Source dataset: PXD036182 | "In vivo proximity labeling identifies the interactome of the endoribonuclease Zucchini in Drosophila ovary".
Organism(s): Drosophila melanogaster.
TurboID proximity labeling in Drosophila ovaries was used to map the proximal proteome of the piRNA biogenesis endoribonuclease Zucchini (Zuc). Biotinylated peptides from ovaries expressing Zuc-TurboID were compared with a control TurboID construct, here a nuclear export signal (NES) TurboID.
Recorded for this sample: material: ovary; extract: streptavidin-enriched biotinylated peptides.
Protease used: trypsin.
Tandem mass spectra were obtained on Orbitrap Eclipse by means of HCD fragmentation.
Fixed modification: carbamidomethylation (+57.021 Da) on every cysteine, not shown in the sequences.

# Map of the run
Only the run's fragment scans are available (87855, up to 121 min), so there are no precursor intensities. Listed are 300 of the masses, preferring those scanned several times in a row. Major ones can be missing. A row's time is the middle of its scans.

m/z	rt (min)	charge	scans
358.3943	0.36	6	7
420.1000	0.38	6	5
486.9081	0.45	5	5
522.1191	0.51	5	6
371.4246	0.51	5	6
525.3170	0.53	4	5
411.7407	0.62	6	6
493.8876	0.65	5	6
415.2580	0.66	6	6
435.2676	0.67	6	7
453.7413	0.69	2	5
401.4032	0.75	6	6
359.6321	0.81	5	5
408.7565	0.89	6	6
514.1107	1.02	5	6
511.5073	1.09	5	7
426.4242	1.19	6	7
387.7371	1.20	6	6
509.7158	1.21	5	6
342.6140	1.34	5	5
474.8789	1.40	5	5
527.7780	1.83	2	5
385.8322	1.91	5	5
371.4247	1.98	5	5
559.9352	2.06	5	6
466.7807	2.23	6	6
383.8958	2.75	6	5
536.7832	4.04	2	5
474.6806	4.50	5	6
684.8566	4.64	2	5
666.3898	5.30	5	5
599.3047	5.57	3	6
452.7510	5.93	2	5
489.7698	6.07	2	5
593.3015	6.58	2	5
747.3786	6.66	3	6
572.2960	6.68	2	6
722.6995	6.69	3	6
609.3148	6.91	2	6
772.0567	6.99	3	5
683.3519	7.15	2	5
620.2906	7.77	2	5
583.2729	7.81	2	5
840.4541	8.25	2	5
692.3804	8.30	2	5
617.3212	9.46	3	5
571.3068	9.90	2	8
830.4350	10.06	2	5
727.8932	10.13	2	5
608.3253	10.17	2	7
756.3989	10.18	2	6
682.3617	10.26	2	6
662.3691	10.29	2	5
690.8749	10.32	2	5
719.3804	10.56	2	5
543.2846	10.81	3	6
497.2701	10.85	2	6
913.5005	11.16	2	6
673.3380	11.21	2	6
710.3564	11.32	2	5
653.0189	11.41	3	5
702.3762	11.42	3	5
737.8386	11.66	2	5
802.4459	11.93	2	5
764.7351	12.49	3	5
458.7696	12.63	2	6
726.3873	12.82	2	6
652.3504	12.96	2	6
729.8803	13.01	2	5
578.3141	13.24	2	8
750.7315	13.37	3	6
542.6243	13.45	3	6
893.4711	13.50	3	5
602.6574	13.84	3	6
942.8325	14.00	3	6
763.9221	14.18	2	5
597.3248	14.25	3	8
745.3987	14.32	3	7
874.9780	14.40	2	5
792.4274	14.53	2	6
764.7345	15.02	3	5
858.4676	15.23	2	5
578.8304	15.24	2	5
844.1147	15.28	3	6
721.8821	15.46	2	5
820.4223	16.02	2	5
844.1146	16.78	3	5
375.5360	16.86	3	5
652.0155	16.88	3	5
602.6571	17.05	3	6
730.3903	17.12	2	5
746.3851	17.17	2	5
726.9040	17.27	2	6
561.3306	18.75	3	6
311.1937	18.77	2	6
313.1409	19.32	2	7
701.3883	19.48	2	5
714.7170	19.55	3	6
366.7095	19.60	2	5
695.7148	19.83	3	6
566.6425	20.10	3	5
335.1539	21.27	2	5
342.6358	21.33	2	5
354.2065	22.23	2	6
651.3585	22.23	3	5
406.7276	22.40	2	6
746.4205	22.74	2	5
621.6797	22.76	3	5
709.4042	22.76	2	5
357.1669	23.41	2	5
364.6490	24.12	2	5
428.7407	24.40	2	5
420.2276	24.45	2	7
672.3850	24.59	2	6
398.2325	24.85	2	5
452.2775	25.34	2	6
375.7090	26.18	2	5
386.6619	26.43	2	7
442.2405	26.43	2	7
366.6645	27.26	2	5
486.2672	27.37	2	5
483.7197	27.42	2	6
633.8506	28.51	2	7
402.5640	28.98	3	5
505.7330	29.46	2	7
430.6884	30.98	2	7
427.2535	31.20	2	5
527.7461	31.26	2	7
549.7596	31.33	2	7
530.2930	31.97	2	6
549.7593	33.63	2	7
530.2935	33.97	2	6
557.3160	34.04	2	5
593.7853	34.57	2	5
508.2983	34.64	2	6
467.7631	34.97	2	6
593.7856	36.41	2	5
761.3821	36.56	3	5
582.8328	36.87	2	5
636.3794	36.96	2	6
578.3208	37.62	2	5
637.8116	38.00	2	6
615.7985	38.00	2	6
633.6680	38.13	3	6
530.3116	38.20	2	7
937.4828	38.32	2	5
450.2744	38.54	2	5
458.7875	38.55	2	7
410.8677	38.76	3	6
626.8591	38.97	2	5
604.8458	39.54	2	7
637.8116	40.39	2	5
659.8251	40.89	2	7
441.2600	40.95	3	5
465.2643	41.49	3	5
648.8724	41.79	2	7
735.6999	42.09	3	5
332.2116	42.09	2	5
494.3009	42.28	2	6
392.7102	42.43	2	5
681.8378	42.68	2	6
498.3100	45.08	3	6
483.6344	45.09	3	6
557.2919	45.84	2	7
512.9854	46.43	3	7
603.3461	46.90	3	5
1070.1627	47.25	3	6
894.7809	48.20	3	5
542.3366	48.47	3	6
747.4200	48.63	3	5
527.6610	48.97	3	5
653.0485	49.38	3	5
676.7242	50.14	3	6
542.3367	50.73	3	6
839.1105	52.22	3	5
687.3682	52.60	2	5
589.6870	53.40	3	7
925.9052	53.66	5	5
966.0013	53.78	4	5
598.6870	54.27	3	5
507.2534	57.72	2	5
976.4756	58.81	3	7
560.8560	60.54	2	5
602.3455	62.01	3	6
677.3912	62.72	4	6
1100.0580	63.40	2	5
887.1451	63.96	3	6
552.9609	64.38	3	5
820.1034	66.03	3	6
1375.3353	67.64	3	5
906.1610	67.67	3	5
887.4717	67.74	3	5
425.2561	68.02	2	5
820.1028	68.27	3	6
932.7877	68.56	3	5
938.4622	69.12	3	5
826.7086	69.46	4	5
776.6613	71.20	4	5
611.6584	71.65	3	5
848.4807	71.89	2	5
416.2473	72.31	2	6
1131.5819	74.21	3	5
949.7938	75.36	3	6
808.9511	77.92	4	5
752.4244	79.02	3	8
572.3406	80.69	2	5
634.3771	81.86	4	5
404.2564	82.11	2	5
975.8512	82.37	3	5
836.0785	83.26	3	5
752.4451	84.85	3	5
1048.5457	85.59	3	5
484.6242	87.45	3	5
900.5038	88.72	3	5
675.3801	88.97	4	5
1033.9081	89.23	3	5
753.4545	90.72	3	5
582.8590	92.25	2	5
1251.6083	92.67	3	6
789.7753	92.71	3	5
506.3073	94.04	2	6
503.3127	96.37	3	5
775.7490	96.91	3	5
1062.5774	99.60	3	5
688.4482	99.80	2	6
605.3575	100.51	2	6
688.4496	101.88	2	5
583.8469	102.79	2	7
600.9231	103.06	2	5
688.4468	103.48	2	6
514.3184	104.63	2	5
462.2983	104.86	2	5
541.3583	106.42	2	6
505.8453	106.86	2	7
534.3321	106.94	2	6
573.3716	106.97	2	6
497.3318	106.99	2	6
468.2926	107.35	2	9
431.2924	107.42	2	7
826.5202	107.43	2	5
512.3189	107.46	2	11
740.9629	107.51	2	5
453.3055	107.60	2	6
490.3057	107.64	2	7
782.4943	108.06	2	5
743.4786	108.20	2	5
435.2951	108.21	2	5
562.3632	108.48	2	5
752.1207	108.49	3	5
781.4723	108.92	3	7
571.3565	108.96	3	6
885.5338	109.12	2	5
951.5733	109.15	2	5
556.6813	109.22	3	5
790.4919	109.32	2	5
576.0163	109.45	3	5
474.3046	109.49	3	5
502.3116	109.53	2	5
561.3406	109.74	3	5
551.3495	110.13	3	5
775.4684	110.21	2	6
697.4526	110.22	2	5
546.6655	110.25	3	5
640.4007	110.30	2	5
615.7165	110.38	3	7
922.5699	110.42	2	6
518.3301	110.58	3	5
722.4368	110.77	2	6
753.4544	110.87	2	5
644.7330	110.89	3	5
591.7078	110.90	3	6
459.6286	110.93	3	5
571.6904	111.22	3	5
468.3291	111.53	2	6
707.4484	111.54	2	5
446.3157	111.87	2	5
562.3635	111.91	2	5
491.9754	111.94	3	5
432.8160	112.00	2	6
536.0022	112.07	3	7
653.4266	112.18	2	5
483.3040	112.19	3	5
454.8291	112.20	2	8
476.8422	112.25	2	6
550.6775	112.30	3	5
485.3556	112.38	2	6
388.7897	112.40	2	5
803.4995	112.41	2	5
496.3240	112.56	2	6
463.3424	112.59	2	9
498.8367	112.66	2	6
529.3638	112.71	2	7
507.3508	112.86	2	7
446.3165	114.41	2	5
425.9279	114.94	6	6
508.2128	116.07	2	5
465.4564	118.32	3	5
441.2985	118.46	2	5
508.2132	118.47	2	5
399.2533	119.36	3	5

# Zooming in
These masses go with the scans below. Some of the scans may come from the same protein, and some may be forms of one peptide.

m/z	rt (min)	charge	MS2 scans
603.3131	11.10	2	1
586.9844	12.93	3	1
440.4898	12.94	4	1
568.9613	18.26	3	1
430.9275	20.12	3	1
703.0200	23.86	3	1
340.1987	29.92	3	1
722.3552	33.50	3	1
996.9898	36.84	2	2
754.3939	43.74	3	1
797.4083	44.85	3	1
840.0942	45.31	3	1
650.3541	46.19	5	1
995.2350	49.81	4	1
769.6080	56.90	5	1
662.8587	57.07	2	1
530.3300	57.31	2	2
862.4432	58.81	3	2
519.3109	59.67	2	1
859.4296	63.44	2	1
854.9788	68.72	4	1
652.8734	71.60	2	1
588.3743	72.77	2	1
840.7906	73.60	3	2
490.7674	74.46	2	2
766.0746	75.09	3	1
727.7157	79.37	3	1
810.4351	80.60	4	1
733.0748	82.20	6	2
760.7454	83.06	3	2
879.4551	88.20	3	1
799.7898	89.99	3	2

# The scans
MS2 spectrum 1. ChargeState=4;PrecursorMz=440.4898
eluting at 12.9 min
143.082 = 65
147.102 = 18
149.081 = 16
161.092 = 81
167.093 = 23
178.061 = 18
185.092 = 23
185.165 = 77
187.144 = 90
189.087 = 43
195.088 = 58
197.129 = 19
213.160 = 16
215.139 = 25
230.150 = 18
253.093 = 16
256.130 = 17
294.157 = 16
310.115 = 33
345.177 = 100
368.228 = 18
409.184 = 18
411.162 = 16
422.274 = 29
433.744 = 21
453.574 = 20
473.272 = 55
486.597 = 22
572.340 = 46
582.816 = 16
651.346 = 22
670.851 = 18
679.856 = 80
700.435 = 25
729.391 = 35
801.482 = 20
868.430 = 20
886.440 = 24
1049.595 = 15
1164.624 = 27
Candidate sequences:
  STLVGHDTFTKVKPSAA (prob. 99%)
Protein: Streptavidin (P22629, Streptomyces avidinii), a common contaminant
Marked peaks: 161.092 is y2; 345.177 is y4; 473.272 is y5; 572.340 is y6; 700.435 is y7; 801.482 is y8; 1049.595 is y10; 1164.624 is y11; 582.816 is y11++; 651.346 is y12++; 679.856 is y13++; 453.574 is y13+++; 729.391 is y14++; 486.597 is y14+++; 189.087 is b2; 143.082 is y2-H2O; 670.851 is y13-H2O++; 167.093 is int GH-CO; 185.092 is int PS; 185.165 is int LV-CO; 187.144 is int TL-CO; 195.088 is int GH; 197.129 is int TL-H2O; 213.160 is int LV; 215.139 is int TL; 230.150 is int TK; 253.093 is int HD; 256.130 is int PSA; 294.157 is int VGH; 310.115 is int GHD; 409.184 is int VGHD; 411.162 is int GHDT

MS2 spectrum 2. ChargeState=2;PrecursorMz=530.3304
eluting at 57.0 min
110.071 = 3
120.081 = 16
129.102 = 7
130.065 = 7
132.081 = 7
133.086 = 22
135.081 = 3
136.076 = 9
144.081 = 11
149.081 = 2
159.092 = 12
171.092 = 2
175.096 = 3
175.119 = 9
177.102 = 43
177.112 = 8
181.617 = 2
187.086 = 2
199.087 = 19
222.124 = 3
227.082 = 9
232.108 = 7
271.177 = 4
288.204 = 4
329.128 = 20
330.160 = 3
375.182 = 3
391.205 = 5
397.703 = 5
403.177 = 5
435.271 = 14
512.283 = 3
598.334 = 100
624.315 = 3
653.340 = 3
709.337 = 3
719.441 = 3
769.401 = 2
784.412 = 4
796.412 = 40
Candidate sequences: no peptide assigned

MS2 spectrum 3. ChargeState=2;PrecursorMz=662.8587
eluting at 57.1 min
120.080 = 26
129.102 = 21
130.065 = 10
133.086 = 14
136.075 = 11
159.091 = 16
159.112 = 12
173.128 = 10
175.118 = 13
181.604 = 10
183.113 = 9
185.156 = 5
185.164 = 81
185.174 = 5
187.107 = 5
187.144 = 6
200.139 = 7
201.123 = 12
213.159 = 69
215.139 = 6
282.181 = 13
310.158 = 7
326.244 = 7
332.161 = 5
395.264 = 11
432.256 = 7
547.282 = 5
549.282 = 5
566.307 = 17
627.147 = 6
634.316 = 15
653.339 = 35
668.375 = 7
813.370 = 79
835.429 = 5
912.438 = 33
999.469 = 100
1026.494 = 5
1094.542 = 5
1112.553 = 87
Candidate sequences:
  LVLSVCSPFFR (prob. 99%)
Protein: Modifier of mdg4 (mod(mdg4), Q86B87)
Marked peaks: 175.118 is y1; 566.307 is y4; 653.339 is y5; 813.370 is y6; 912.438 is y7; 999.469 is y8; 1112.553 is y9; 213.159 is b2; 326.244 is b3; 549.282 is y4-NH3; 1094.542 is y9-H2O; 395.264 is b4-H2O; 185.164 is a2; 159.112 is int SV-CO; 173.128 is int LS-CO; 183.113 is int LS-H2O; 187.107 is int SV; 201.123 is int LS; 332.161 is int SPF; 120.080 is F immonium

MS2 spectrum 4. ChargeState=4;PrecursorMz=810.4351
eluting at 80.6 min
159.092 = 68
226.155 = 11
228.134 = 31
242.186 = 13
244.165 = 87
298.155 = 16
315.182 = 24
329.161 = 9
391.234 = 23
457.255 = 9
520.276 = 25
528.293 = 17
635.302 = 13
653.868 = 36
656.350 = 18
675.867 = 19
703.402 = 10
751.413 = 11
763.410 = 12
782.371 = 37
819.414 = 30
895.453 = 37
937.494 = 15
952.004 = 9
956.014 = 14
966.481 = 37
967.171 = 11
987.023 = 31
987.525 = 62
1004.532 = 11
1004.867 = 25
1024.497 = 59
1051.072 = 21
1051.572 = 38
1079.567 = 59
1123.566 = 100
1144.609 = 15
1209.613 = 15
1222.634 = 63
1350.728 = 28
Candidate sequences:
  VQLASAVEAERYILNMIKSGEIYASINQK (prob. 60%)
  anything else (prob. 40%)
Protein: COP9 signalosome complex subunit 3 (CSN3, Q8SYG2), if the peptide is right
Marked peaks: 1209.613 is y11; 1004.532 is y27+++; 228.134 is b2; 763.410 is b14-H2O++; 1004.867 is y27+++ iso1
Probable second peptide in the scan: AAWKAQYFIKVVELFDEFPK/3 at m/z 810.43, with 244.165 is y2; 329.161 is b3; 391.234 is y3; 457.255 is b4; 520.276 is y4; 528.293 is b5; 635.302 is y5; 656.350 is b6; 782.371 is y6; 819.414 is b7; 895.453 is y7; 966.481 is b8; 1024.497 is y8; 1079.567 is b9; 1123.566 is y9; 1222.634 is y10; 1350.728 is y11

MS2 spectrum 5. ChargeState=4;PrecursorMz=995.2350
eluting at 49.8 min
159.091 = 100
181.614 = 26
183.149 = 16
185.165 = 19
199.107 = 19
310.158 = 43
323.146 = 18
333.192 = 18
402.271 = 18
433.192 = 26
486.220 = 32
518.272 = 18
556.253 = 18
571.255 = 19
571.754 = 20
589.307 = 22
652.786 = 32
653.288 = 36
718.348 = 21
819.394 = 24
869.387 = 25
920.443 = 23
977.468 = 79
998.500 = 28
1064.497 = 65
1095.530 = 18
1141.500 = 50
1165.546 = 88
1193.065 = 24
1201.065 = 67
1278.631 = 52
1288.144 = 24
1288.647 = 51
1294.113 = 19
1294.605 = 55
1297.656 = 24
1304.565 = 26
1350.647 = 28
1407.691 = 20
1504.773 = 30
Candidate sequences:
  NAHSATTWSGQYVGGAEARINTQWLLTSGTTEANAWK (prob. 99%)
Protein: Streptavidin (P22629, Streptomyces avidinii), a common contaminant
Marked peaks: 333.192 is y2; 518.272 is y4; 589.307 is y5; 718.348 is y6; 819.394 is y7; 920.443 is y8; 977.468 is y9; 1064.497 is y10; 1165.546 is y11; 1278.631 is y12; 1288.144 is y24++; 323.146 is b3; 869.387 is b8; 1141.500 is b11; 571.255 is b11++; 1304.565 is b12; 652.786 is b12++; 1201.065 is b23++; 1294.113 is b24++; 1350.647 is b25++; 159.091 is W immonium; 571.754 is b11++ iso1; 653.288 is b12++ iso1; 1288.647 is y24++ iso1; 1294.605 is b24++ iso1

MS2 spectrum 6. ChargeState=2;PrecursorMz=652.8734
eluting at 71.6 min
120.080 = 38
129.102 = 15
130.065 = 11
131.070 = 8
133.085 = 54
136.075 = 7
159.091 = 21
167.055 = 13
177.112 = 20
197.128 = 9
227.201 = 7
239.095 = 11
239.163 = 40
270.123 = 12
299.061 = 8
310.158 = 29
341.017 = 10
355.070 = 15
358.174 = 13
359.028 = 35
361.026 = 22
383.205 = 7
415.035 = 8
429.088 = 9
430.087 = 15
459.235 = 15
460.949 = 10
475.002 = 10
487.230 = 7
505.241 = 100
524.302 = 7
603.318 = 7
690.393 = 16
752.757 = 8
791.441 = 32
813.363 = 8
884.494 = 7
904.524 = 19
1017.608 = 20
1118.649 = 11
Candidate sequences:
  WTLLTSALLMR (prob. 99%)
Protein: Geranylgeranyl transferase type-2 subunit alpha (RabGGTa, Q9VN77)
Marked peaks: 690.393 is y6; 791.441 is y7; 904.524 is y8; 1017.608 is y9; 1118.649 is y10; 270.123 is b2-H2O; 383.205 is b3-H2O; 159.091 is W immonium

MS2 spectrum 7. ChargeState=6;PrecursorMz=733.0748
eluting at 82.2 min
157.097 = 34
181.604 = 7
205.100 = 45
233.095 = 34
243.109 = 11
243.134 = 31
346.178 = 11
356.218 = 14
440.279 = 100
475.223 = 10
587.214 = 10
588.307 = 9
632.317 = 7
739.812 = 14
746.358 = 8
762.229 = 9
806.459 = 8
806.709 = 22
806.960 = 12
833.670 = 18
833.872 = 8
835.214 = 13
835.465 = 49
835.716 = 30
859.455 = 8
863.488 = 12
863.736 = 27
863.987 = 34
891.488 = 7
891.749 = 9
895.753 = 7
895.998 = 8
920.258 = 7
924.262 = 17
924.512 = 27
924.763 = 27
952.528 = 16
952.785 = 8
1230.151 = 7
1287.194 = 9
Candidate sequences:
  TMLELLNQLDGFEATKNIKVIMATNRIDILDPALLRPGR (prob. 60%)
  anything else (prob. 40%)
Protein: 26S proteasome regulatory subunit 8 (Rpt6, O18413), if the peptide is right
Marked peaks: 440.279 is y8++; 233.095 is b2; 346.178 is b3; 475.223 is b4; 588.307 is b5; 205.100 is a2; 356.218 is int LEL

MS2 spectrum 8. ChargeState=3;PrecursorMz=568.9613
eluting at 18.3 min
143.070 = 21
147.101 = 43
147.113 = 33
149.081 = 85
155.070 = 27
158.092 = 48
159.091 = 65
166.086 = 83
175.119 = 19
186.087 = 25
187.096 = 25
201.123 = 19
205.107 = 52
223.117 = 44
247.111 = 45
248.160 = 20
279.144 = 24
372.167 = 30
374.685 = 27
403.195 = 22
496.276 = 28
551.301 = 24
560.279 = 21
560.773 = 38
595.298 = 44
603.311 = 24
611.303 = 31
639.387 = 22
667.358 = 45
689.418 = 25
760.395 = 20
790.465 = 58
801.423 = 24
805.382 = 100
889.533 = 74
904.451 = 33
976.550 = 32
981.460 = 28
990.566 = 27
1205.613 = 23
Candidate sequences:
  NAWKSTLVGHDTFTK (prob. 99%)
Protein: Streptavidin (P22629, Streptomyces avidinii), a common contaminant
Marked peaks: 147.113 is y1; 248.160 is y2; 496.276 is y4; 611.303 is y5; 374.685 is y6++; 805.382 is y7; 403.195 is y7++; 904.451 is y8; 1205.613 is y11; 603.311 is y11++; 667.358 is y12++; 760.395 is y13++; 186.087 is b2; 372.167 is b3; 801.423 is b7; 158.092 is a2; 159.091 is W immonium

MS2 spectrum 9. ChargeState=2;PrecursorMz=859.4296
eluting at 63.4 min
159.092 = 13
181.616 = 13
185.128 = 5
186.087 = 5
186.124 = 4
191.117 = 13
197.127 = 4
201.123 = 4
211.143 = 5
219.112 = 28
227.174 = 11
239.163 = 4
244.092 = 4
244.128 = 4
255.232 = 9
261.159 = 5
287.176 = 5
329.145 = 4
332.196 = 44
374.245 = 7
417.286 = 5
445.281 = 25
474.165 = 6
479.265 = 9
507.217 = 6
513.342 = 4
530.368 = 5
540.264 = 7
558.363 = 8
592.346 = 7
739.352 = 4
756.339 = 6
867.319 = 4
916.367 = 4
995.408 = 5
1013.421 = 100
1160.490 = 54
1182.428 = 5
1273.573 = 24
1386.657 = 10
Candidate sequences:
  AFILLFPCSETYEK (prob. 99%)
Protein: Ubiquitin carboxyl-terminal hydrolase (Uch, P35122)
Marked peaks: 540.264 is y4; 756.339 is y6; 916.367 is y7; 1013.421 is y8; 507.217 is y8++; 1160.490 is y9; 1273.573 is y10; 1386.657 is y11; 219.112 is b2; 332.196 is b3; 445.281 is b4; 558.363 is b5; 995.408 is y8-H2O; 191.117 is a2; 417.286 is a4; 530.368 is a5; 227.174 is int IL; 261.159 is int FI; 374.245 is int FIL; 474.165 is int PCSE

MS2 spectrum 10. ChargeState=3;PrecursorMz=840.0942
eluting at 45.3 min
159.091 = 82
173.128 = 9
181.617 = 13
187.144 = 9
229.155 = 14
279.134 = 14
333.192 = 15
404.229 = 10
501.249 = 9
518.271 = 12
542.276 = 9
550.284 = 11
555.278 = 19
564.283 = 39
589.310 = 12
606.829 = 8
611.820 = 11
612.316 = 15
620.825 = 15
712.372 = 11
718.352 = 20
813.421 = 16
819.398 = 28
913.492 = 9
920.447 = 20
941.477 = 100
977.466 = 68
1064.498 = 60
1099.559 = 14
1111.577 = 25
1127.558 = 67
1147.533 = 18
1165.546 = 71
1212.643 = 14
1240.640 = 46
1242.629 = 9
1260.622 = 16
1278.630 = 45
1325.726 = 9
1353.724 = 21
Relative to scan 5, the neutral mass is about 1459.65 Da lighter. Shared peaks include that scan's y5, y6, y7, y8, y9, y10, y11 and y12. Shifted by that mass, divided by the ion's charge: that scan's b24++ to 564.283 (b10++ here), b25++ to 620.825 (b11++ here).
Candidate sequences:
  GAEARINTQWLLTSGTTEANAWK (prob. 99%)
Protein: Streptavidin (P22629, Streptomyces avidinii), a common contaminant
Marked peaks: 333.192 is y2; 404.229 is y3; 518.271 is y4; 589.310 is y5; 718.352 is y6; 819.398 is y7; 920.447 is y8; 977.466 is y9; 1064.498 is y10; 1165.546 is y11; 1278.630 is y12; 712.372 is b7; 813.421 is b8; 941.477 is b9; 1127.558 is b10; 564.283 is b10++; 1240.640 is b11; 620.825 is b11++; 1353.724 is b12; 501.249 is y4-NH3; 1147.533 is y11-H2O; 1260.622 is y12-H2O; 555.278 is b10-H2O++; 611.820 is b11-H2O++; 612.316 is b11-NH3++; 1099.559 is a10; 1212.643 is a11; 1325.726 is a12; 159.091 is W immonium

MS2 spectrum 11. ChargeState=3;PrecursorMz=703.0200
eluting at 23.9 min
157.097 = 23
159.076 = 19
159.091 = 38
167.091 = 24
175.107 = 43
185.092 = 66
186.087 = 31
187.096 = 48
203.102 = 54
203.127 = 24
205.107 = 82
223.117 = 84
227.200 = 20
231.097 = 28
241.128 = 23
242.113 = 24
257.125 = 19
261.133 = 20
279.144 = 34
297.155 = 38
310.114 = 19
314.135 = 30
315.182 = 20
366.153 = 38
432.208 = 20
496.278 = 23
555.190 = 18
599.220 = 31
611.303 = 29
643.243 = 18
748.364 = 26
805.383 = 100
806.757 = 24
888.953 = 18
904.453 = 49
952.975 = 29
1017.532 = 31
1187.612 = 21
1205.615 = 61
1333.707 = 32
Compared with scan 8, this peptide measures about 402.18 Da heavier. Shared peaks include scan 8's y4, y5, y7, y8 and y11.
Candidate sequences:
  TTEANAWKSTLVGHDTFTK (prob. 99%)
Protein: Streptavidin (P22629, Streptomyces avidinii), a common contaminant
Marked peaks: 496.278 is y4; 611.303 is y5; 748.364 is y6; 805.383 is y7; 904.453 is y8; 1017.532 is y9; 1205.615 is y11; 1333.707 is y12; 952.975 is y17++; 203.102 is b2; 1187.612 is y11-H2O; 185.092 is b2-H2O; 314.135 is b3-H2O; 175.107 is a2; 157.097 is int VG; 186.087 is int AN; 231.097 is int TE; 257.125 is int ANA; 310.114 is int GHD; 315.182 is int WK; 159.091 is W immonium

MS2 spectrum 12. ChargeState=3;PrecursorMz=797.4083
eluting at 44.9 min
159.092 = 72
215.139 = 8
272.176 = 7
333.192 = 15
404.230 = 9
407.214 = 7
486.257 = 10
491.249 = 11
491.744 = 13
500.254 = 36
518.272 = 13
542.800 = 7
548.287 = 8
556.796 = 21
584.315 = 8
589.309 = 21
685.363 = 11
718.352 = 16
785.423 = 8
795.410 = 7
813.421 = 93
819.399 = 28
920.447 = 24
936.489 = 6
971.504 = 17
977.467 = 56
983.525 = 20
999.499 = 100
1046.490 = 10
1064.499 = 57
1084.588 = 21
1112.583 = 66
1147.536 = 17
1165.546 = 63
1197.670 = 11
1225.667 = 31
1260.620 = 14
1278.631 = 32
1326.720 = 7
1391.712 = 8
Relative to scan 10, the neutral mass is about 128.06 Da lighter. Shared peaks include that scan's y5, y6, y7, y8, y9, y10, y11 and y12. Moved by the same mass, divided by the ion's charge: scan 10's b7 to 584.315 (b5 here), b8 to 685.363 (b6 here), b9 to 813.421 (b7 here), b10 to 999.499 (b8 here), b10++ to 500.254 (b8++ here).
Candidate sequences:
  EARINTQWLLTSGTTEANAWK (prob. 99%)
Protein: Streptavidin (P22629, Streptomyces avidinii), a common contaminant
Marked peaks: 333.192 is y2; 404.230 is y3; 518.272 is y4; 589.309 is y5; 718.352 is y6; 819.399 is y7; 920.447 is y8; 977.467 is y9; 1064.499 is y10; 1165.546 is y11; 1278.631 is y12; 1391.712 is y13; 584.315 is b5; 685.363 is b6; 813.421 is b7; 407.214 is b7++; 999.499 is b8; 500.254 is b8++; 1112.583 is b9; 556.796 is b9++; 1225.667 is b10; 1326.720 is b11; 1046.490 is y10-H2O; 1147.536 is y11-H2O; 1260.620 is y12-H2O; 795.410 is b7-H2O; 491.249 is b8-H2O++; 491.744 is b8-NH3++; 548.287 is b9-NH3++; 785.423 is a7; 971.504 is a8; 1084.588 is a9; 1197.670 is a10; 215.139 is int LT; 159.092 is W immonium

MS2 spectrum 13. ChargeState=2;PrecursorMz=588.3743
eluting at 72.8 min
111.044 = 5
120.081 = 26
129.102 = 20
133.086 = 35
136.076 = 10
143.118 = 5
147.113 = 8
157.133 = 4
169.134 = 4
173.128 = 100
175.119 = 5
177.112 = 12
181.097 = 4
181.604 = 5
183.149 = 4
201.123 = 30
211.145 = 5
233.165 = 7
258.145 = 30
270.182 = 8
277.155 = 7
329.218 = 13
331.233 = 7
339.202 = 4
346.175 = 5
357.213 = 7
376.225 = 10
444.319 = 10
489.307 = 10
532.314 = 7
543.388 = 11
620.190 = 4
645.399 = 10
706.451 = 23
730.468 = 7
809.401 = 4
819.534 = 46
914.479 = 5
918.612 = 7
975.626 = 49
Candidate sequences:
  SLGVLYVLLAK (prob. 99%)
Protein: COP9 signalosome complex subunit 3 (CSN3, Q8SYG2)
Marked peaks: 147.113 is y1; 331.233 is y3; 444.319 is y4; 543.388 is y5; 706.451 is y6; 819.534 is y7; 918.612 is y8; 975.626 is y9; 201.123 is b2; 258.145 is b3; 357.213 is b4; 129.102 is y1-H2O; 339.202 is b4-H2O; 173.128 is a2; 329.218 is a4; 270.182 is int LGV; 277.155 is int LY; 376.225 is int VLY; 489.307 is int LYVL; 136.076 is Y immonium

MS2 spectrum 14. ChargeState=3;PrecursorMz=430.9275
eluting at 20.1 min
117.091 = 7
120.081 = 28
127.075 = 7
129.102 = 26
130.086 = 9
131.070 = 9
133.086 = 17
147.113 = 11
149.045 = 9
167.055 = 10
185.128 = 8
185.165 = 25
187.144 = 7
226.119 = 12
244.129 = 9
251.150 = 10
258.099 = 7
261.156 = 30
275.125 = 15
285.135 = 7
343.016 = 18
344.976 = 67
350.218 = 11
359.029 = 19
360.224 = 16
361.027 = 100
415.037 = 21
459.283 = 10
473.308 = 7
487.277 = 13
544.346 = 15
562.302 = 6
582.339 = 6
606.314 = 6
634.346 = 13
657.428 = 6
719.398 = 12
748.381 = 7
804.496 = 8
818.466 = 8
Candidate sequences:
  VIHHFIALVNK (prob. 99%)
Protein: Ubiquitin carboxyl-terminal hydrolase (Uch, P35122)
Marked peaks: 147.113 is y1; 261.156 is y2; 360.224 is y3; 473.308 is y4; 544.346 is y5; 657.428 is y6; 804.496 is y7; 350.218 is b3; 487.277 is b4; 634.346 is b5; 818.466 is b7; 129.102 is y1-H2O; 130.086 is y1-NH3; 244.129 is y2-NH3; 185.165 is a2; 459.283 is a4; 120.081 is F immonium

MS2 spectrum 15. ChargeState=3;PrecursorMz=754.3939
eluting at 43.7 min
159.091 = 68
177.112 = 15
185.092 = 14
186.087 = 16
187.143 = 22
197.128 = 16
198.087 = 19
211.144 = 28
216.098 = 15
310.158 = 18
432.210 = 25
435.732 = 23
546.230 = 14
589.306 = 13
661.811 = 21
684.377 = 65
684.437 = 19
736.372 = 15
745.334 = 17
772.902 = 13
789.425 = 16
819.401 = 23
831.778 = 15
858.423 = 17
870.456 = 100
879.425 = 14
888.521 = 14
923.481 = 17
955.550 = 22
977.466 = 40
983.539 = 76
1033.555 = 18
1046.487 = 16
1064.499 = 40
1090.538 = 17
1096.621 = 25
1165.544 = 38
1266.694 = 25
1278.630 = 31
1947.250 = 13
Against scan 12, the neutral mass is about 129.04 Da lighter. The peaks in common include that scan's y5, y7, y9, y10, y11 and y12. Moved by the same mass, divided by the ion's charge: scan 12's b7 to 684.377 (b6 here), b8 to 870.456 (b7 here), b8++ to 435.732 (b7++ here), b9 to 983.539 (b8 here), b10 to 1096.621 (b9 here).
Candidate sequences:
  ARINTQWLLTSGTTEANAWK (prob. 90%)
Protein: Streptavidin (P22629, Streptomyces avidinii), a common contaminant
Marked peaks: 589.306 is y5; 819.401 is y7; 977.466 is y9; 1064.499 is y10; 1165.544 is y11; 1278.630 is y12; 684.377 is b6; 870.456 is b7; 435.732 is b7++; 983.539 is b8; 1096.621 is b9; 1046.487 is y10-H2O; 1266.694 is b11-H2O; 955.550 is a8; 186.087 is int AN; 198.087 is int NT-H2O; 216.098 is int NT; 159.091 is W immonium

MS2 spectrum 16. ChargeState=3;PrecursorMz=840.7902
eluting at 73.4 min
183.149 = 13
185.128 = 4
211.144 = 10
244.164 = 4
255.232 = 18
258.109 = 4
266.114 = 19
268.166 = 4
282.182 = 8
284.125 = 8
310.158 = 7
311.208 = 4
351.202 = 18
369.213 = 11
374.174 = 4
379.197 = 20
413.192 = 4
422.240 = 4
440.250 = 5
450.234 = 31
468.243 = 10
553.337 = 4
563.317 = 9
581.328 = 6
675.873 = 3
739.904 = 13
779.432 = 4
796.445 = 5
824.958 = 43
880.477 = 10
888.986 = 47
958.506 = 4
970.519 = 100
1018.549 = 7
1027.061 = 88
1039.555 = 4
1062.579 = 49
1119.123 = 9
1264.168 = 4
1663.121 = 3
Candidate sequences:
  EGPLALYQGIGAALLRQATYTTGR (prob. 90%)
Protein: Mitochondrial 2-oxoglutarate/malate carrier protein (Dmel\CG1907, Q9VAJ9)
Marked peaks: 675.873 is y12++; 739.904 is y14++; 796.445 is y15++; 824.958 is y16++; 888.986 is y17++; 970.519 is y18++; 1027.061 is y19++; 1062.579 is y20++; 1119.123 is y21++; 284.125 is b3; 468.243 is b5; 581.328 is b6; 880.477 is y17-NH3++; 1018.549 is y19-NH3++; 266.114 is b3-H2O; 379.197 is b4-H2O; 450.234 is b5-H2O; 563.317 is b6-H2O; 440.250 is a5; 553.337 is a6; 183.149 is int PL-CO; 185.128 is int LA; 211.144 is int PL; 268.166 is int GPL; 282.182 is int PLA

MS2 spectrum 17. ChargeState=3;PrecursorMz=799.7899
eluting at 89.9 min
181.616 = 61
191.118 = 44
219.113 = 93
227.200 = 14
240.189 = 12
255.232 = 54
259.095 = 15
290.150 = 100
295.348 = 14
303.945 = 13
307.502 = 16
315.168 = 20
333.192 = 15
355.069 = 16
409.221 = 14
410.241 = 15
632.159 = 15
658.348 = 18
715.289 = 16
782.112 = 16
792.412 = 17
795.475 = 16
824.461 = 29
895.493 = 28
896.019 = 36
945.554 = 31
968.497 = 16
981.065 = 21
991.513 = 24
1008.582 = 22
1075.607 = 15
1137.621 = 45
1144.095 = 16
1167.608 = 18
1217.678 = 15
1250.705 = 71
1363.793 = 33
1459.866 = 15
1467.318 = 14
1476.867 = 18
Candidate sequences:
  FAAFAVGGSIILLEIAHQEGLIK (prob. 99%)
Protein: RE45833p (Fundc1, Q9VL16)
Marked peaks: 824.461 is y7; 895.493 is y8; 1008.582 is y9; 1137.621 is y10; 1250.705 is y11; 1363.793 is y12; 1476.867 is y13; 795.475 is y14++; 896.019 is y17++; 945.554 is y18++; 981.065 is y19++; 219.113 is b2; 290.150 is b3; 1459.866 is y13-NH3; 191.118 is a2

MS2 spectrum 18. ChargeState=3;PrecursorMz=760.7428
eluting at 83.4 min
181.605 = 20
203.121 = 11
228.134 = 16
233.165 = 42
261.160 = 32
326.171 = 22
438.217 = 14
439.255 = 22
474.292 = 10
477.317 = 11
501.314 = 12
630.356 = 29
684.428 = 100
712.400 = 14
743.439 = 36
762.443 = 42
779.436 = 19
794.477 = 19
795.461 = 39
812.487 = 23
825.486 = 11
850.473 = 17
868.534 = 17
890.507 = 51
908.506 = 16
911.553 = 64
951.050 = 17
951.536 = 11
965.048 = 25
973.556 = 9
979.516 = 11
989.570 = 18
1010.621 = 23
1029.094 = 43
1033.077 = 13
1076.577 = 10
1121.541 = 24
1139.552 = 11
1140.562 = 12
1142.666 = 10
Candidate sequences:
  FLFGGLSGMGATMVVQPLDLVK (prob. 90%)
Protein: Mitochondrial 2-oxoglutarate/malate carrier protein (Dmel\CG1907, Q9VAJ9)
Marked peaks: 474.292 is y4; 684.428 is y6; 812.487 is y7; 911.553 is y8; 1010.621 is y9; 261.160 is b2; 1139.552 is b12; 794.477 is y7-H2O; 795.461 is y7-NH3; 1121.541 is b12-H2O; 233.165 is a2; 228.134 is int VQ; 326.171 is int PLD; 439.255 is int PLDL; 1140.562 is b12 iso1

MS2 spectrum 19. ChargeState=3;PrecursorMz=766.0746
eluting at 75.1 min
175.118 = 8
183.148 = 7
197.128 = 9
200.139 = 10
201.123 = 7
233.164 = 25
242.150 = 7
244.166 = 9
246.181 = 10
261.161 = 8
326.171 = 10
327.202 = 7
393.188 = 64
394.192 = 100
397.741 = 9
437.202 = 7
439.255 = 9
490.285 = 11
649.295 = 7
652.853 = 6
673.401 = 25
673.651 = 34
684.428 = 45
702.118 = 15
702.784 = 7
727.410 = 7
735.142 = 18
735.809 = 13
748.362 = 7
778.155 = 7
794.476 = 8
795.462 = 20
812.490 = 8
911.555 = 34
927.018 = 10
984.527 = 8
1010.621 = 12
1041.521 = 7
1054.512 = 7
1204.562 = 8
Compared with scan 18, this peptide measures about 16.00 Da heavier. Recurring here: scan 18's b2, y6, y7, y8 and y9.
Candidate sequences:
  FLFGGLSGM(ox)GATMVVQPLDLVK (prob. 55%)
  FLFGGLSGMGATM(ox)VVQPLDLVK (prob. 35%)
The peaks do not settle the modification site.
Protein: Mitochondrial 2-oxoglutarate/malate carrier protein (Dmel\CG1907, Q9VAJ9)
Marked peaks for the first candidate: 246.181 is y2; 684.428 is y6; 812.490 is y7; 911.555 is y8; 1010.621 is y9; 261.161 is b2; 1054.512 is b11; 794.476 is y7-H2O; 795.462 is y7-NH3; 397.741 is y7-H2O++; 233.164 is a2; 326.171 is int PLD; 327.202 is int VVQ; 439.255 is int PLDL

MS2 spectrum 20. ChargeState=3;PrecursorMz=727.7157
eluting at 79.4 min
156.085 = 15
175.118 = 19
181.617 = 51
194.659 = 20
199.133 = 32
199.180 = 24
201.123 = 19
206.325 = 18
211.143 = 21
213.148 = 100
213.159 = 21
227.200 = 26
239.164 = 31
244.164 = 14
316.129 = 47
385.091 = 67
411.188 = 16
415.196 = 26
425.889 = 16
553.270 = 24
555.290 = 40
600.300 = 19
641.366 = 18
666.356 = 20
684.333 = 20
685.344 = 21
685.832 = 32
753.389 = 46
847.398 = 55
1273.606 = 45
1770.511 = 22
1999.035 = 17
Candidate sequences:
  WEVLIIGPPDTLYEGGFFK (prob. 90%)
Protein: E2 ubiquitin-conjugating enzyme (BcDNA:RE63412, Q8SYG3)
Marked peaks: 555.290 is y5; 684.333 is y6; 847.398 is y7; 1273.606 is y11; 685.832 is y12++; 316.129 is b2; 415.196 is b3; 641.366 is b5; 411.188 is int PPDT

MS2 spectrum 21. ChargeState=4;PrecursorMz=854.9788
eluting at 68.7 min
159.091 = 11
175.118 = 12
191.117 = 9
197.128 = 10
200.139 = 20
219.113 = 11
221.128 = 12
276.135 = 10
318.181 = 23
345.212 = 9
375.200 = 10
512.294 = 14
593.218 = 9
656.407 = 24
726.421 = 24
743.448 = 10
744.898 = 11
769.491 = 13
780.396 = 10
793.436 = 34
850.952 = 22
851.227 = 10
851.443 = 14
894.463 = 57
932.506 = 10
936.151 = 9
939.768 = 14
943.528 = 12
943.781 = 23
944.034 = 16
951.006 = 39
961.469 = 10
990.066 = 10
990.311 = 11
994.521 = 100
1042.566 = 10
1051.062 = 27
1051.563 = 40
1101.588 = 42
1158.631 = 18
Candidate sequences:
  NIQRLTKTFLTLSLSDVASRVQLASAVEAER (prob. 90%)
Protein: COP9 signalosome complex subunit 3 (CSN3, Q8SYG2)
Marked peaks: 175.118 is y1; 375.200 is y3; 793.436 is y15++; 850.952 is y16++; 894.463 is y17++; 951.006 is y18++; 994.521 is y19++; 1051.062 is y20++; 1101.588 is y21++; 512.294 is b4; 726.421 is b6; 200.139 is a2; 1051.563 is y20++ iso1

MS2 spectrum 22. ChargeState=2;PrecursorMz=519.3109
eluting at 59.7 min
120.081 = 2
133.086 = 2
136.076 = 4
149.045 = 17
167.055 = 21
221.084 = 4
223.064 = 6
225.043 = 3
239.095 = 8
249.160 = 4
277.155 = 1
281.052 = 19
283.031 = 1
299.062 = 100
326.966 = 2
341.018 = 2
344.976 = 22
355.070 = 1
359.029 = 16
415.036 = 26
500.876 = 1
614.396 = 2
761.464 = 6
Candidate sequences:
  YLFNLVIR (prob. 90%)
Protein: GH15472p (Slc25A46a, Q9VXK8)
Marked peaks: 614.396 is y5; 761.464 is y6; 277.155 is b2; 249.160 is a2; 120.081 is F immonium; 136.076 is Y immonium

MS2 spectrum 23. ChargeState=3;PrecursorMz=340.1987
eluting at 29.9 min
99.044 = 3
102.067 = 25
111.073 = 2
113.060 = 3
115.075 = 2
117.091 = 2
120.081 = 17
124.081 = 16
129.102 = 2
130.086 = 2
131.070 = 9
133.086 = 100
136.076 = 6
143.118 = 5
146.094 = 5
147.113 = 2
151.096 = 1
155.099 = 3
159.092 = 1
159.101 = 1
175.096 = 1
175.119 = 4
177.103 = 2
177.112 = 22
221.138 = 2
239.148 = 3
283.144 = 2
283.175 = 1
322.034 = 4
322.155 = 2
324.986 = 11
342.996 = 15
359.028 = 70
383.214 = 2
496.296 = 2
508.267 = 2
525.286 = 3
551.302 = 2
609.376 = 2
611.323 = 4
Candidate sequences:
  VYFLIHAR (prob. 90%)
Protein: DNA repair endonuclease XPF (mei-9, Q24087)
Marked peaks: 175.119 is y1; 383.214 is y3; 496.296 is y4; 609.376 is y5; 120.081 is F immonium; 136.076 is Y immonium

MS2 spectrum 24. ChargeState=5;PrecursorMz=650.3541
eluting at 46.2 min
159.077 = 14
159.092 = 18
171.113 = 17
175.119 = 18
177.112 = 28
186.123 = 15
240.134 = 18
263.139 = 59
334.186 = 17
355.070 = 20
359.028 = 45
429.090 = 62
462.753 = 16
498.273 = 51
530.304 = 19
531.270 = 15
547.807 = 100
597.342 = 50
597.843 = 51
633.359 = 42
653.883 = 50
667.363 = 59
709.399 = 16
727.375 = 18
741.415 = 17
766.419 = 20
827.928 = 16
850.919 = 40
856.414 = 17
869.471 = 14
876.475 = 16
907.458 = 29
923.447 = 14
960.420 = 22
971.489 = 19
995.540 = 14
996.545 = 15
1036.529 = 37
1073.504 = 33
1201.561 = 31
Candidate sequences:
  GEGFRSYYIQKIEELQLVVAEKHQNLR (prob. 90%)
Protein: 26S proteasome regulatory subunit 8 (Rpt6, O18413)
Marked peaks: 175.119 is y1; 530.304 is y4; 667.363 is y5; 334.186 is y5++; 462.753 is y7++; 995.540 is y8; 498.273 is y8++; 547.807 is y9++; 597.342 is y10++; 653.883 is y11++; 960.420 is b8; 1073.504 is b9; 1201.561 is b10; 850.919 is b14++; 907.458 is b15++; 971.489 is b16++; 709.399 is y12-NH3++; 159.077 is a2; 171.113 is int VA; 597.843 is y10++ iso1; 996.545 is y8 iso1

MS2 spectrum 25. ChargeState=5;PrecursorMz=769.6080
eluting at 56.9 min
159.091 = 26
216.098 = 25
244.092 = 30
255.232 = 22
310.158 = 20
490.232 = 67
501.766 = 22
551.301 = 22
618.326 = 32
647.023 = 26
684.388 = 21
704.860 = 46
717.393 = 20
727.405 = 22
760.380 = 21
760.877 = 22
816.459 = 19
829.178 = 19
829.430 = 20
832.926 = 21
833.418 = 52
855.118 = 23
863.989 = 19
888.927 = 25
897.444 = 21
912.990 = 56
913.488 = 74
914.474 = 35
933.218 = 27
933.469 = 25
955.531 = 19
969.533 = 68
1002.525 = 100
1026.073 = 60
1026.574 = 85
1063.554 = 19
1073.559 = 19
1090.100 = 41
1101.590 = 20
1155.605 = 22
Candidate sequences:
  NELNAKVRMLREELQLLQEQGSYVGEVVKPMDK (prob. 90%)
Protein: 26S proteasome regulatory subunit 8 (Rpt6, O18413)
Marked peaks: 490.232 is y4; 618.326 is y5; 717.393 is y6; 816.459 is y7; 1002.525 is y9; 501.766 is y9++; 1101.590 is y10; 551.301 is y10++; 704.860 is y13++; 833.418 is y15++; 897.444 is y16++; 244.092 is b2; 912.990 is b15++; 969.533 is b16++; 1026.073 is b17++; 684.388 is b17+++; 1090.100 is b18++; 760.380 is y14-NH3++; 888.927 is y16-NH3++; 216.098 is a2; 760.877 is y14-NH3++ iso1; 913.488 is b15++ iso1; 1026.574 is b17++ iso1

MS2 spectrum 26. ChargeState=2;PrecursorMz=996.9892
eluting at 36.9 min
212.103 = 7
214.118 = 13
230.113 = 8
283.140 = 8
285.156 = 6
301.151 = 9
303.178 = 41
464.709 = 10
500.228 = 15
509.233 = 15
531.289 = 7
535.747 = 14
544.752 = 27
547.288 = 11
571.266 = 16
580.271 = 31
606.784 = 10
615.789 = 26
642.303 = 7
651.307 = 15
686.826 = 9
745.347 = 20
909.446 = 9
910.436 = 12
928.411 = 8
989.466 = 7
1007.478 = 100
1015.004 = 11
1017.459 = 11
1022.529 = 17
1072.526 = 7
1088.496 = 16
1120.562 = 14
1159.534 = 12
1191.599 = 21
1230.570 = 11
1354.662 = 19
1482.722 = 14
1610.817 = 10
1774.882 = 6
Candidate sequences:
  NPVEGFSAGLIDENDIFR (prob. 55%)
  anything else (prob. 45%)
Protein: E2 ubiquitin-conjugating enzyme (BcDNA:RE63412, Q8SYG3), if the peptide is right
Marked peaks: 1191.599 is y10; 212.103 is b2

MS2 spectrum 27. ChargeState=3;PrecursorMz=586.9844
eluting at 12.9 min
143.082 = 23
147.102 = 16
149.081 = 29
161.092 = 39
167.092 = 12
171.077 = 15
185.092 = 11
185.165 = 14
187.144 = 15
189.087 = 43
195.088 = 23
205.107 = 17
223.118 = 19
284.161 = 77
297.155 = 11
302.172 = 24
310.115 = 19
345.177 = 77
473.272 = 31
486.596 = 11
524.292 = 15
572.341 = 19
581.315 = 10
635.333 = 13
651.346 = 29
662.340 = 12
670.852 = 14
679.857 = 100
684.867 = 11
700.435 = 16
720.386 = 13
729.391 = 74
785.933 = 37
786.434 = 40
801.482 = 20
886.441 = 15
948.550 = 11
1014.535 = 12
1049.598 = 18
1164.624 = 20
Same neutral mass as scan 1, at another charge and at about the same time. Recurring here: scan 1's y7, y8, y10, y11, y12++, y13++, y14++ and y14+++.
Candidate sequences:
  STLVGHDTFTKVKPSAA (prob. 99%)
Protein: Streptavidin (P22629, Streptomyces avidinii), a common contaminant
Marked peaks: 161.092 is y2; 345.177 is y4; 473.272 is y5; 572.341 is y6; 700.435 is y7; 801.482 is y8; 948.550 is y9; 1049.598 is y10; 1164.624 is y11; 651.346 is y12++; 679.857 is y13++; 729.391 is y14++; 486.596 is y14+++; 785.933 is y15++; 524.292 is y15+++; 189.087 is b2; 302.172 is b3; 143.082 is y2-H2O; 670.852 is y13-H2O++; 720.386 is y14-H2O++; 171.077 is b2-H2O; 284.161 is b3-H2O; 635.333 is b12-NH3++; 167.092 is int GH-CO; 185.092 is int PS; 195.088 is int GH; 310.115 is int GHD; 786.434 is y15++ iso1

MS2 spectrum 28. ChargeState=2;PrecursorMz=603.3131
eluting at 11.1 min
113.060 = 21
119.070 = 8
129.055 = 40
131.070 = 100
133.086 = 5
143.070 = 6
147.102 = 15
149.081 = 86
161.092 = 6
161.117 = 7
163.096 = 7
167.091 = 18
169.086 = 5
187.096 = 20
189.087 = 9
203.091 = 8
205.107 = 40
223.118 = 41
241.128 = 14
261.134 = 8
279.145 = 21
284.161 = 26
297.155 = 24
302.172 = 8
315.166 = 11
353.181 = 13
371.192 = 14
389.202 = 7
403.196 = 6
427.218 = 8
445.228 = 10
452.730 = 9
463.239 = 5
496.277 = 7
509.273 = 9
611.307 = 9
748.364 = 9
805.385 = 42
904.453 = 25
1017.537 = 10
Relative to scan 8, the neutral mass is about 499.25 Da lighter. Recurring here: scan 8's y4, y5, y7, y7++ and y8. Moved by the same mass: scan 8's b7 to 302.172 (b3 here).
Candidate sequences:
  STLVGHDTFTK (prob. 99%)
Protein: Streptavidin (P22629, Streptomyces avidinii), a common contaminant
Marked peaks: 496.277 is y4; 611.307 is y5; 748.364 is y6; 805.385 is y7; 403.196 is y7++; 904.453 is y8; 452.730 is y8++; 1017.537 is y9; 509.273 is y9++; 189.087 is b2; 302.172 is b3; 284.161 is b3-H2O; 161.092 is a2

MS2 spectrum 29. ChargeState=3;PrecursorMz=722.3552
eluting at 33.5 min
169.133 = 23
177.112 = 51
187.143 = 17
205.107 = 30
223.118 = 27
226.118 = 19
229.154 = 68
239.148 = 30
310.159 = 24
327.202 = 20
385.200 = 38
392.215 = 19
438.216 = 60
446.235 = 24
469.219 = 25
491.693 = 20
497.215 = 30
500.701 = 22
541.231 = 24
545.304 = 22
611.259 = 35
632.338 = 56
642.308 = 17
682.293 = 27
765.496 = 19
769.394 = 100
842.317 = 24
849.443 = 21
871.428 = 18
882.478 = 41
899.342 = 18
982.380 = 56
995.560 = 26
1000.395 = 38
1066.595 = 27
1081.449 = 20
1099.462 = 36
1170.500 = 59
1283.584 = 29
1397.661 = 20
Candidate sequences:
  (pyro)-QFTHNACGTVALIHSVANNK (prob. 99%)
Protein: Ubiquitin carboxyl-terminal hydrolase (Uch, P35122)
Marked peaks: 446.235 is y4; 545.304 is y5; 632.338 is y6; 769.394 is y7; 385.200 is y7++; 882.478 is y8; 995.560 is y9; 1066.595 is y10; 497.215 is b4; 611.259 is b5; 682.293 is b6; 842.317 is b7; 899.342 is b8; 1000.395 is b9; 500.701 is b9++; 1099.462 is b10; 1170.500 is b11; 1283.584 is b12; 982.380 is b9-H2O; 491.693 is b9-H2O++; 1081.449 is b10-H2O; 541.231 is b10-H2O++; 469.219 is a4

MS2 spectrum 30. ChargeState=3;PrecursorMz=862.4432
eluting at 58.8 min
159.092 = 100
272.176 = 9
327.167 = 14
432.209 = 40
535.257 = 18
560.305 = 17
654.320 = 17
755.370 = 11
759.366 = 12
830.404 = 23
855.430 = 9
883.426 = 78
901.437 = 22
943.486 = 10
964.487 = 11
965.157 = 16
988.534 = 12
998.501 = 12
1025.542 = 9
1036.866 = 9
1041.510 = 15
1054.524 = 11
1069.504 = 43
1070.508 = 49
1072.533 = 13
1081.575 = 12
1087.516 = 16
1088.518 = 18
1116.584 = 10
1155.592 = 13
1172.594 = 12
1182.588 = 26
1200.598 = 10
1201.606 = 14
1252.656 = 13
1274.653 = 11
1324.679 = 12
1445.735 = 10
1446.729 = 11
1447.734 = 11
Candidate sequences:
  GSLPTVGRAMVVNMTQLASYSQFK (prob. 60%)
  anything else (prob. 40%)
Protein: Mitochondrial 2-oxoglutarate/malate carrier protein (Dmel\CG1907, Q9VAJ9), if the peptide is right
Marked peaks: 759.366 is y6; 830.404 is y7; 943.486 is y8; 1172.594 is y10; 654.320 is y5-H2O; 1054.524 is y9-NH3; 1155.592 is y21-H2O++

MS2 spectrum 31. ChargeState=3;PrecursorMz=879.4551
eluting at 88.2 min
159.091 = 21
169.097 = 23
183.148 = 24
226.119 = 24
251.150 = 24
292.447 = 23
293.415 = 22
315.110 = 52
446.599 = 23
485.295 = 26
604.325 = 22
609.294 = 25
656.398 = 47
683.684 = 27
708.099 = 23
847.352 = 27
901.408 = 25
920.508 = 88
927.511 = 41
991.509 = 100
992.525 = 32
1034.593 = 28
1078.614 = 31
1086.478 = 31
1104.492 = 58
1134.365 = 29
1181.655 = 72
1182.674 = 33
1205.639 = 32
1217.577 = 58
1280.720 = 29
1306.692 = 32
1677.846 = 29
Candidate sequences:
  LHFCASMLSGLLTTITSM(ox)PLDIAK (prob. 90%)
Protein: Mitochondrial 2-oxoglutarate/malate carrier protein (Dmel\CG1907, Q9VAJ9)
Marked peaks: 656.398 is y6; 991.509 is y9; 1205.639 is y11; 1306.692 is y12; 251.150 is b2; 847.352 is b7; 1104.492 is b10; 1217.577 is b11; 609.294 is b11++; 927.511 is y9-CH4SO; 1086.478 is b10-H2O

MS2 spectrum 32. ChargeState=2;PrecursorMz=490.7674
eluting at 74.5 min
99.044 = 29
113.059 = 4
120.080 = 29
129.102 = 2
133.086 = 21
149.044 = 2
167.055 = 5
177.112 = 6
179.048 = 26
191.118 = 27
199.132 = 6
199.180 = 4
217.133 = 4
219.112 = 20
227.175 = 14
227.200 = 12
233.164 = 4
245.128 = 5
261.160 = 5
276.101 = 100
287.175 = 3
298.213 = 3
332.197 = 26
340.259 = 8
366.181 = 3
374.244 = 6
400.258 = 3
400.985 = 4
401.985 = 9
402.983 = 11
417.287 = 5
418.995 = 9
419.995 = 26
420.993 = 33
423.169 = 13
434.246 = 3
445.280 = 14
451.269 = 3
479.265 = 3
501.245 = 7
Relative to scan 9, this peptide measures about 737.32 Da lighter. The peaks in common include scan 9's b2, b3 and b4. Shifted by that mass: scan 9's y7 to 179.048 (y1 here), y8 to 276.101 (y2 here), y9 to 423.169 (y3 here).
Candidate sequences:
  AFILLFPC (prob. 99%)
Protein: Ubiquitin carboxyl-terminal hydrolase (Uch, P35122)
Marked peaks: 179.048 is y1; 276.101 is y2; 423.169 is y3; 219.112 is b2; 332.197 is b3; 445.280 is b4; 191.118 is a2; 417.287 is a4; 199.180 is int IL-CO; 217.133 is int FP-CO; 227.175 is int IL; 233.164 is int FI-CO; 245.128 is int FP; 261.160 is int FI; 340.259 is int ILL; 374.244 is int FIL; 120.080 is F immonium

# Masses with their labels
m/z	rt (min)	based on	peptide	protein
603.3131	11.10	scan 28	STLVGHDTFTK	Streptavidin (P22629) of Streptomyces avidinii, a contaminant
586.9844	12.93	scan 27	STLVGHDTFTKVKPSAA	Streptavidin (P22629) of Streptomyces avidinii, a contaminant
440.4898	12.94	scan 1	STLVGHDTFTKVKPSAA	Streptavidin (P22629) of Streptomyces avidinii, a contaminant
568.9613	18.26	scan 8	NAWKSTLVGHDTFTK	Streptavidin (P22629) of Streptomyces avidinii, a contaminant
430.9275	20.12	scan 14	VIHHFIALVNK	Uch
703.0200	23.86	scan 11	TTEANAWKSTLVGHDTFTK	Streptavidin (P22629) of Streptomyces avidinii, a contaminant
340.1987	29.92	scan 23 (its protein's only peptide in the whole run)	VYFLIHAR	mei-9 (rests on one peptide)
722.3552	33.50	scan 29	(pyro)-QFTHNACGTVALIHSVANNK	Uch
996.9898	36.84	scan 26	NPVEGFSAGLIDENDIFR (uncertain)	E2 ubiquitin-conjugating enzyme (Q8SYG3), if the peptide is right
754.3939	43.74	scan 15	ARINTQWLLTSGTTEANAWK	Streptavidin (P22629) of Streptomyces avidinii, a contaminant
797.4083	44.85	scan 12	EARINTQWLLTSGTTEANAWK	Streptavidin (P22629) of Streptomyces avidinii, a contaminant
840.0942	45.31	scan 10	GAEARINTQWLLTSGTTEANAWK	Streptavidin (P22629) of Streptomyces avidinii, a contaminant
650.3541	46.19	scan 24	GEGFRSYYIQKIEELQLVVAEKHQNLR	Rpt6
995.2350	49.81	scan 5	NAHSATTWSGQYVGGAEARINTQWLLTSGTTEANAWK	Streptavidin (P22629) of Streptomyces avidinii, a contaminant
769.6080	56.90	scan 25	NELNAKVRMLREELQLLQEQGSYVGEVVKPMDK	Rpt6
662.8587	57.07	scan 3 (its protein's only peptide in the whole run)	LVLSVCSPFFR	mod(mdg4) (rests on one peptide)
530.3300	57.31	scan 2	not assigned	-
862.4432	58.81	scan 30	GSLPTVGRAMVVNMTQLASYSQFK (uncertain)	Mitochondrial 2-oxoglutarate/malate carrier protein (Q9VAJ9), if the peptide is right
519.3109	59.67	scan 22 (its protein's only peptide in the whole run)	YLFNLVIR	Slc25A46a (rests on one peptide)
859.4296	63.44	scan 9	AFILLFPCSETYEK	Uch
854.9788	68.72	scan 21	NIQRLTKTFLTLSLSDVASRVQLASAVEAER	CSN3
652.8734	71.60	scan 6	WTLLTSALLMR	RabGGTa
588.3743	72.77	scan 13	SLGVLYVLLAK	CSN3
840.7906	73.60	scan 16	EGPLALYQGIGAALLRQATYTTGR	Mitochondrial 2-oxoglutarate/malate carrier protein (Q9VAJ9)
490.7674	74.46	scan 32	AFILLFPC	Uch
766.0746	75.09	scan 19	FLFGGLSGM(ox)GATMVVQPLDLVK (site uncertain)	Mitochondrial 2-oxoglutarate/malate carrier protein (Q9VAJ9)
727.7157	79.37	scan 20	WEVLIIGPPDTLYEGGFFK	E2 ubiquitin-conjugating enzyme (Q8SYG3)
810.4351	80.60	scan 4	VQLASAVEAERYILNMIKSGEIYASINQK (uncertain)	CSN3, if the peptide is right
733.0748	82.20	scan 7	TMLELLNQLDGFEATKNIKVIMATNRIDILDPALLRPGR (uncertain)	Rpt6, if the peptide is right
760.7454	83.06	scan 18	FLFGGLSGMGATMVVQPLDLVK	Mitochondrial 2-oxoglutarate/malate carrier protein (Q9VAJ9)
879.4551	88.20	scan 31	LHFCASMLSGLLTTITSM(ox)PLDIAK	Mitochondrial 2-oxoglutarate/malate carrier protein (Q9VAJ9)
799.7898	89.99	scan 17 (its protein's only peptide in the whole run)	FAAFAVGGSIILLEIAHQEGLIK	Fundc1 (rests on one peptide)

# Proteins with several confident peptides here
- Scans 1, 5, 8, 10, 11, 12, 15, 27 and 28: 8 peptides of Streptavidin (P22629, Streptomyces avidinii), a common contaminant. These scans cover residues 109-162 of its 183 residues.
- Scans 9, 14, 29 and 32: 4 peptides of Ubiquitin carboxyl-terminal hydrolase (Uch, P35122). These scans cover residues 49-62, 87-106 and 161-171 of its 227 residues.
- Scans 13 and 21: 2 peptides of COP9 signalosome complex subunit 3 (CSN3, Q8SYG2). These scans cover residues 55-65 and 322-352 of its 445 residues. Scan 4 may belong here too.
- Scans 16, 18, 19 and 31: 3 peptides of Mitochondrial 2-oxoglutarate/malate carrier protein (Dmel\CG1907, Q9VAJ9). These scans cover residues 21-42, 71-94 and 218-241 of its 317 residues. Scan 30 may belong here too.
- Scans 24 and 25: 2 peptides of 26S proteasome regulatory subunit 8 (Rpt6, O18413). These scans cover residues 16-42 and 49-81 of its 405 residues. Scan 7 may belong here too.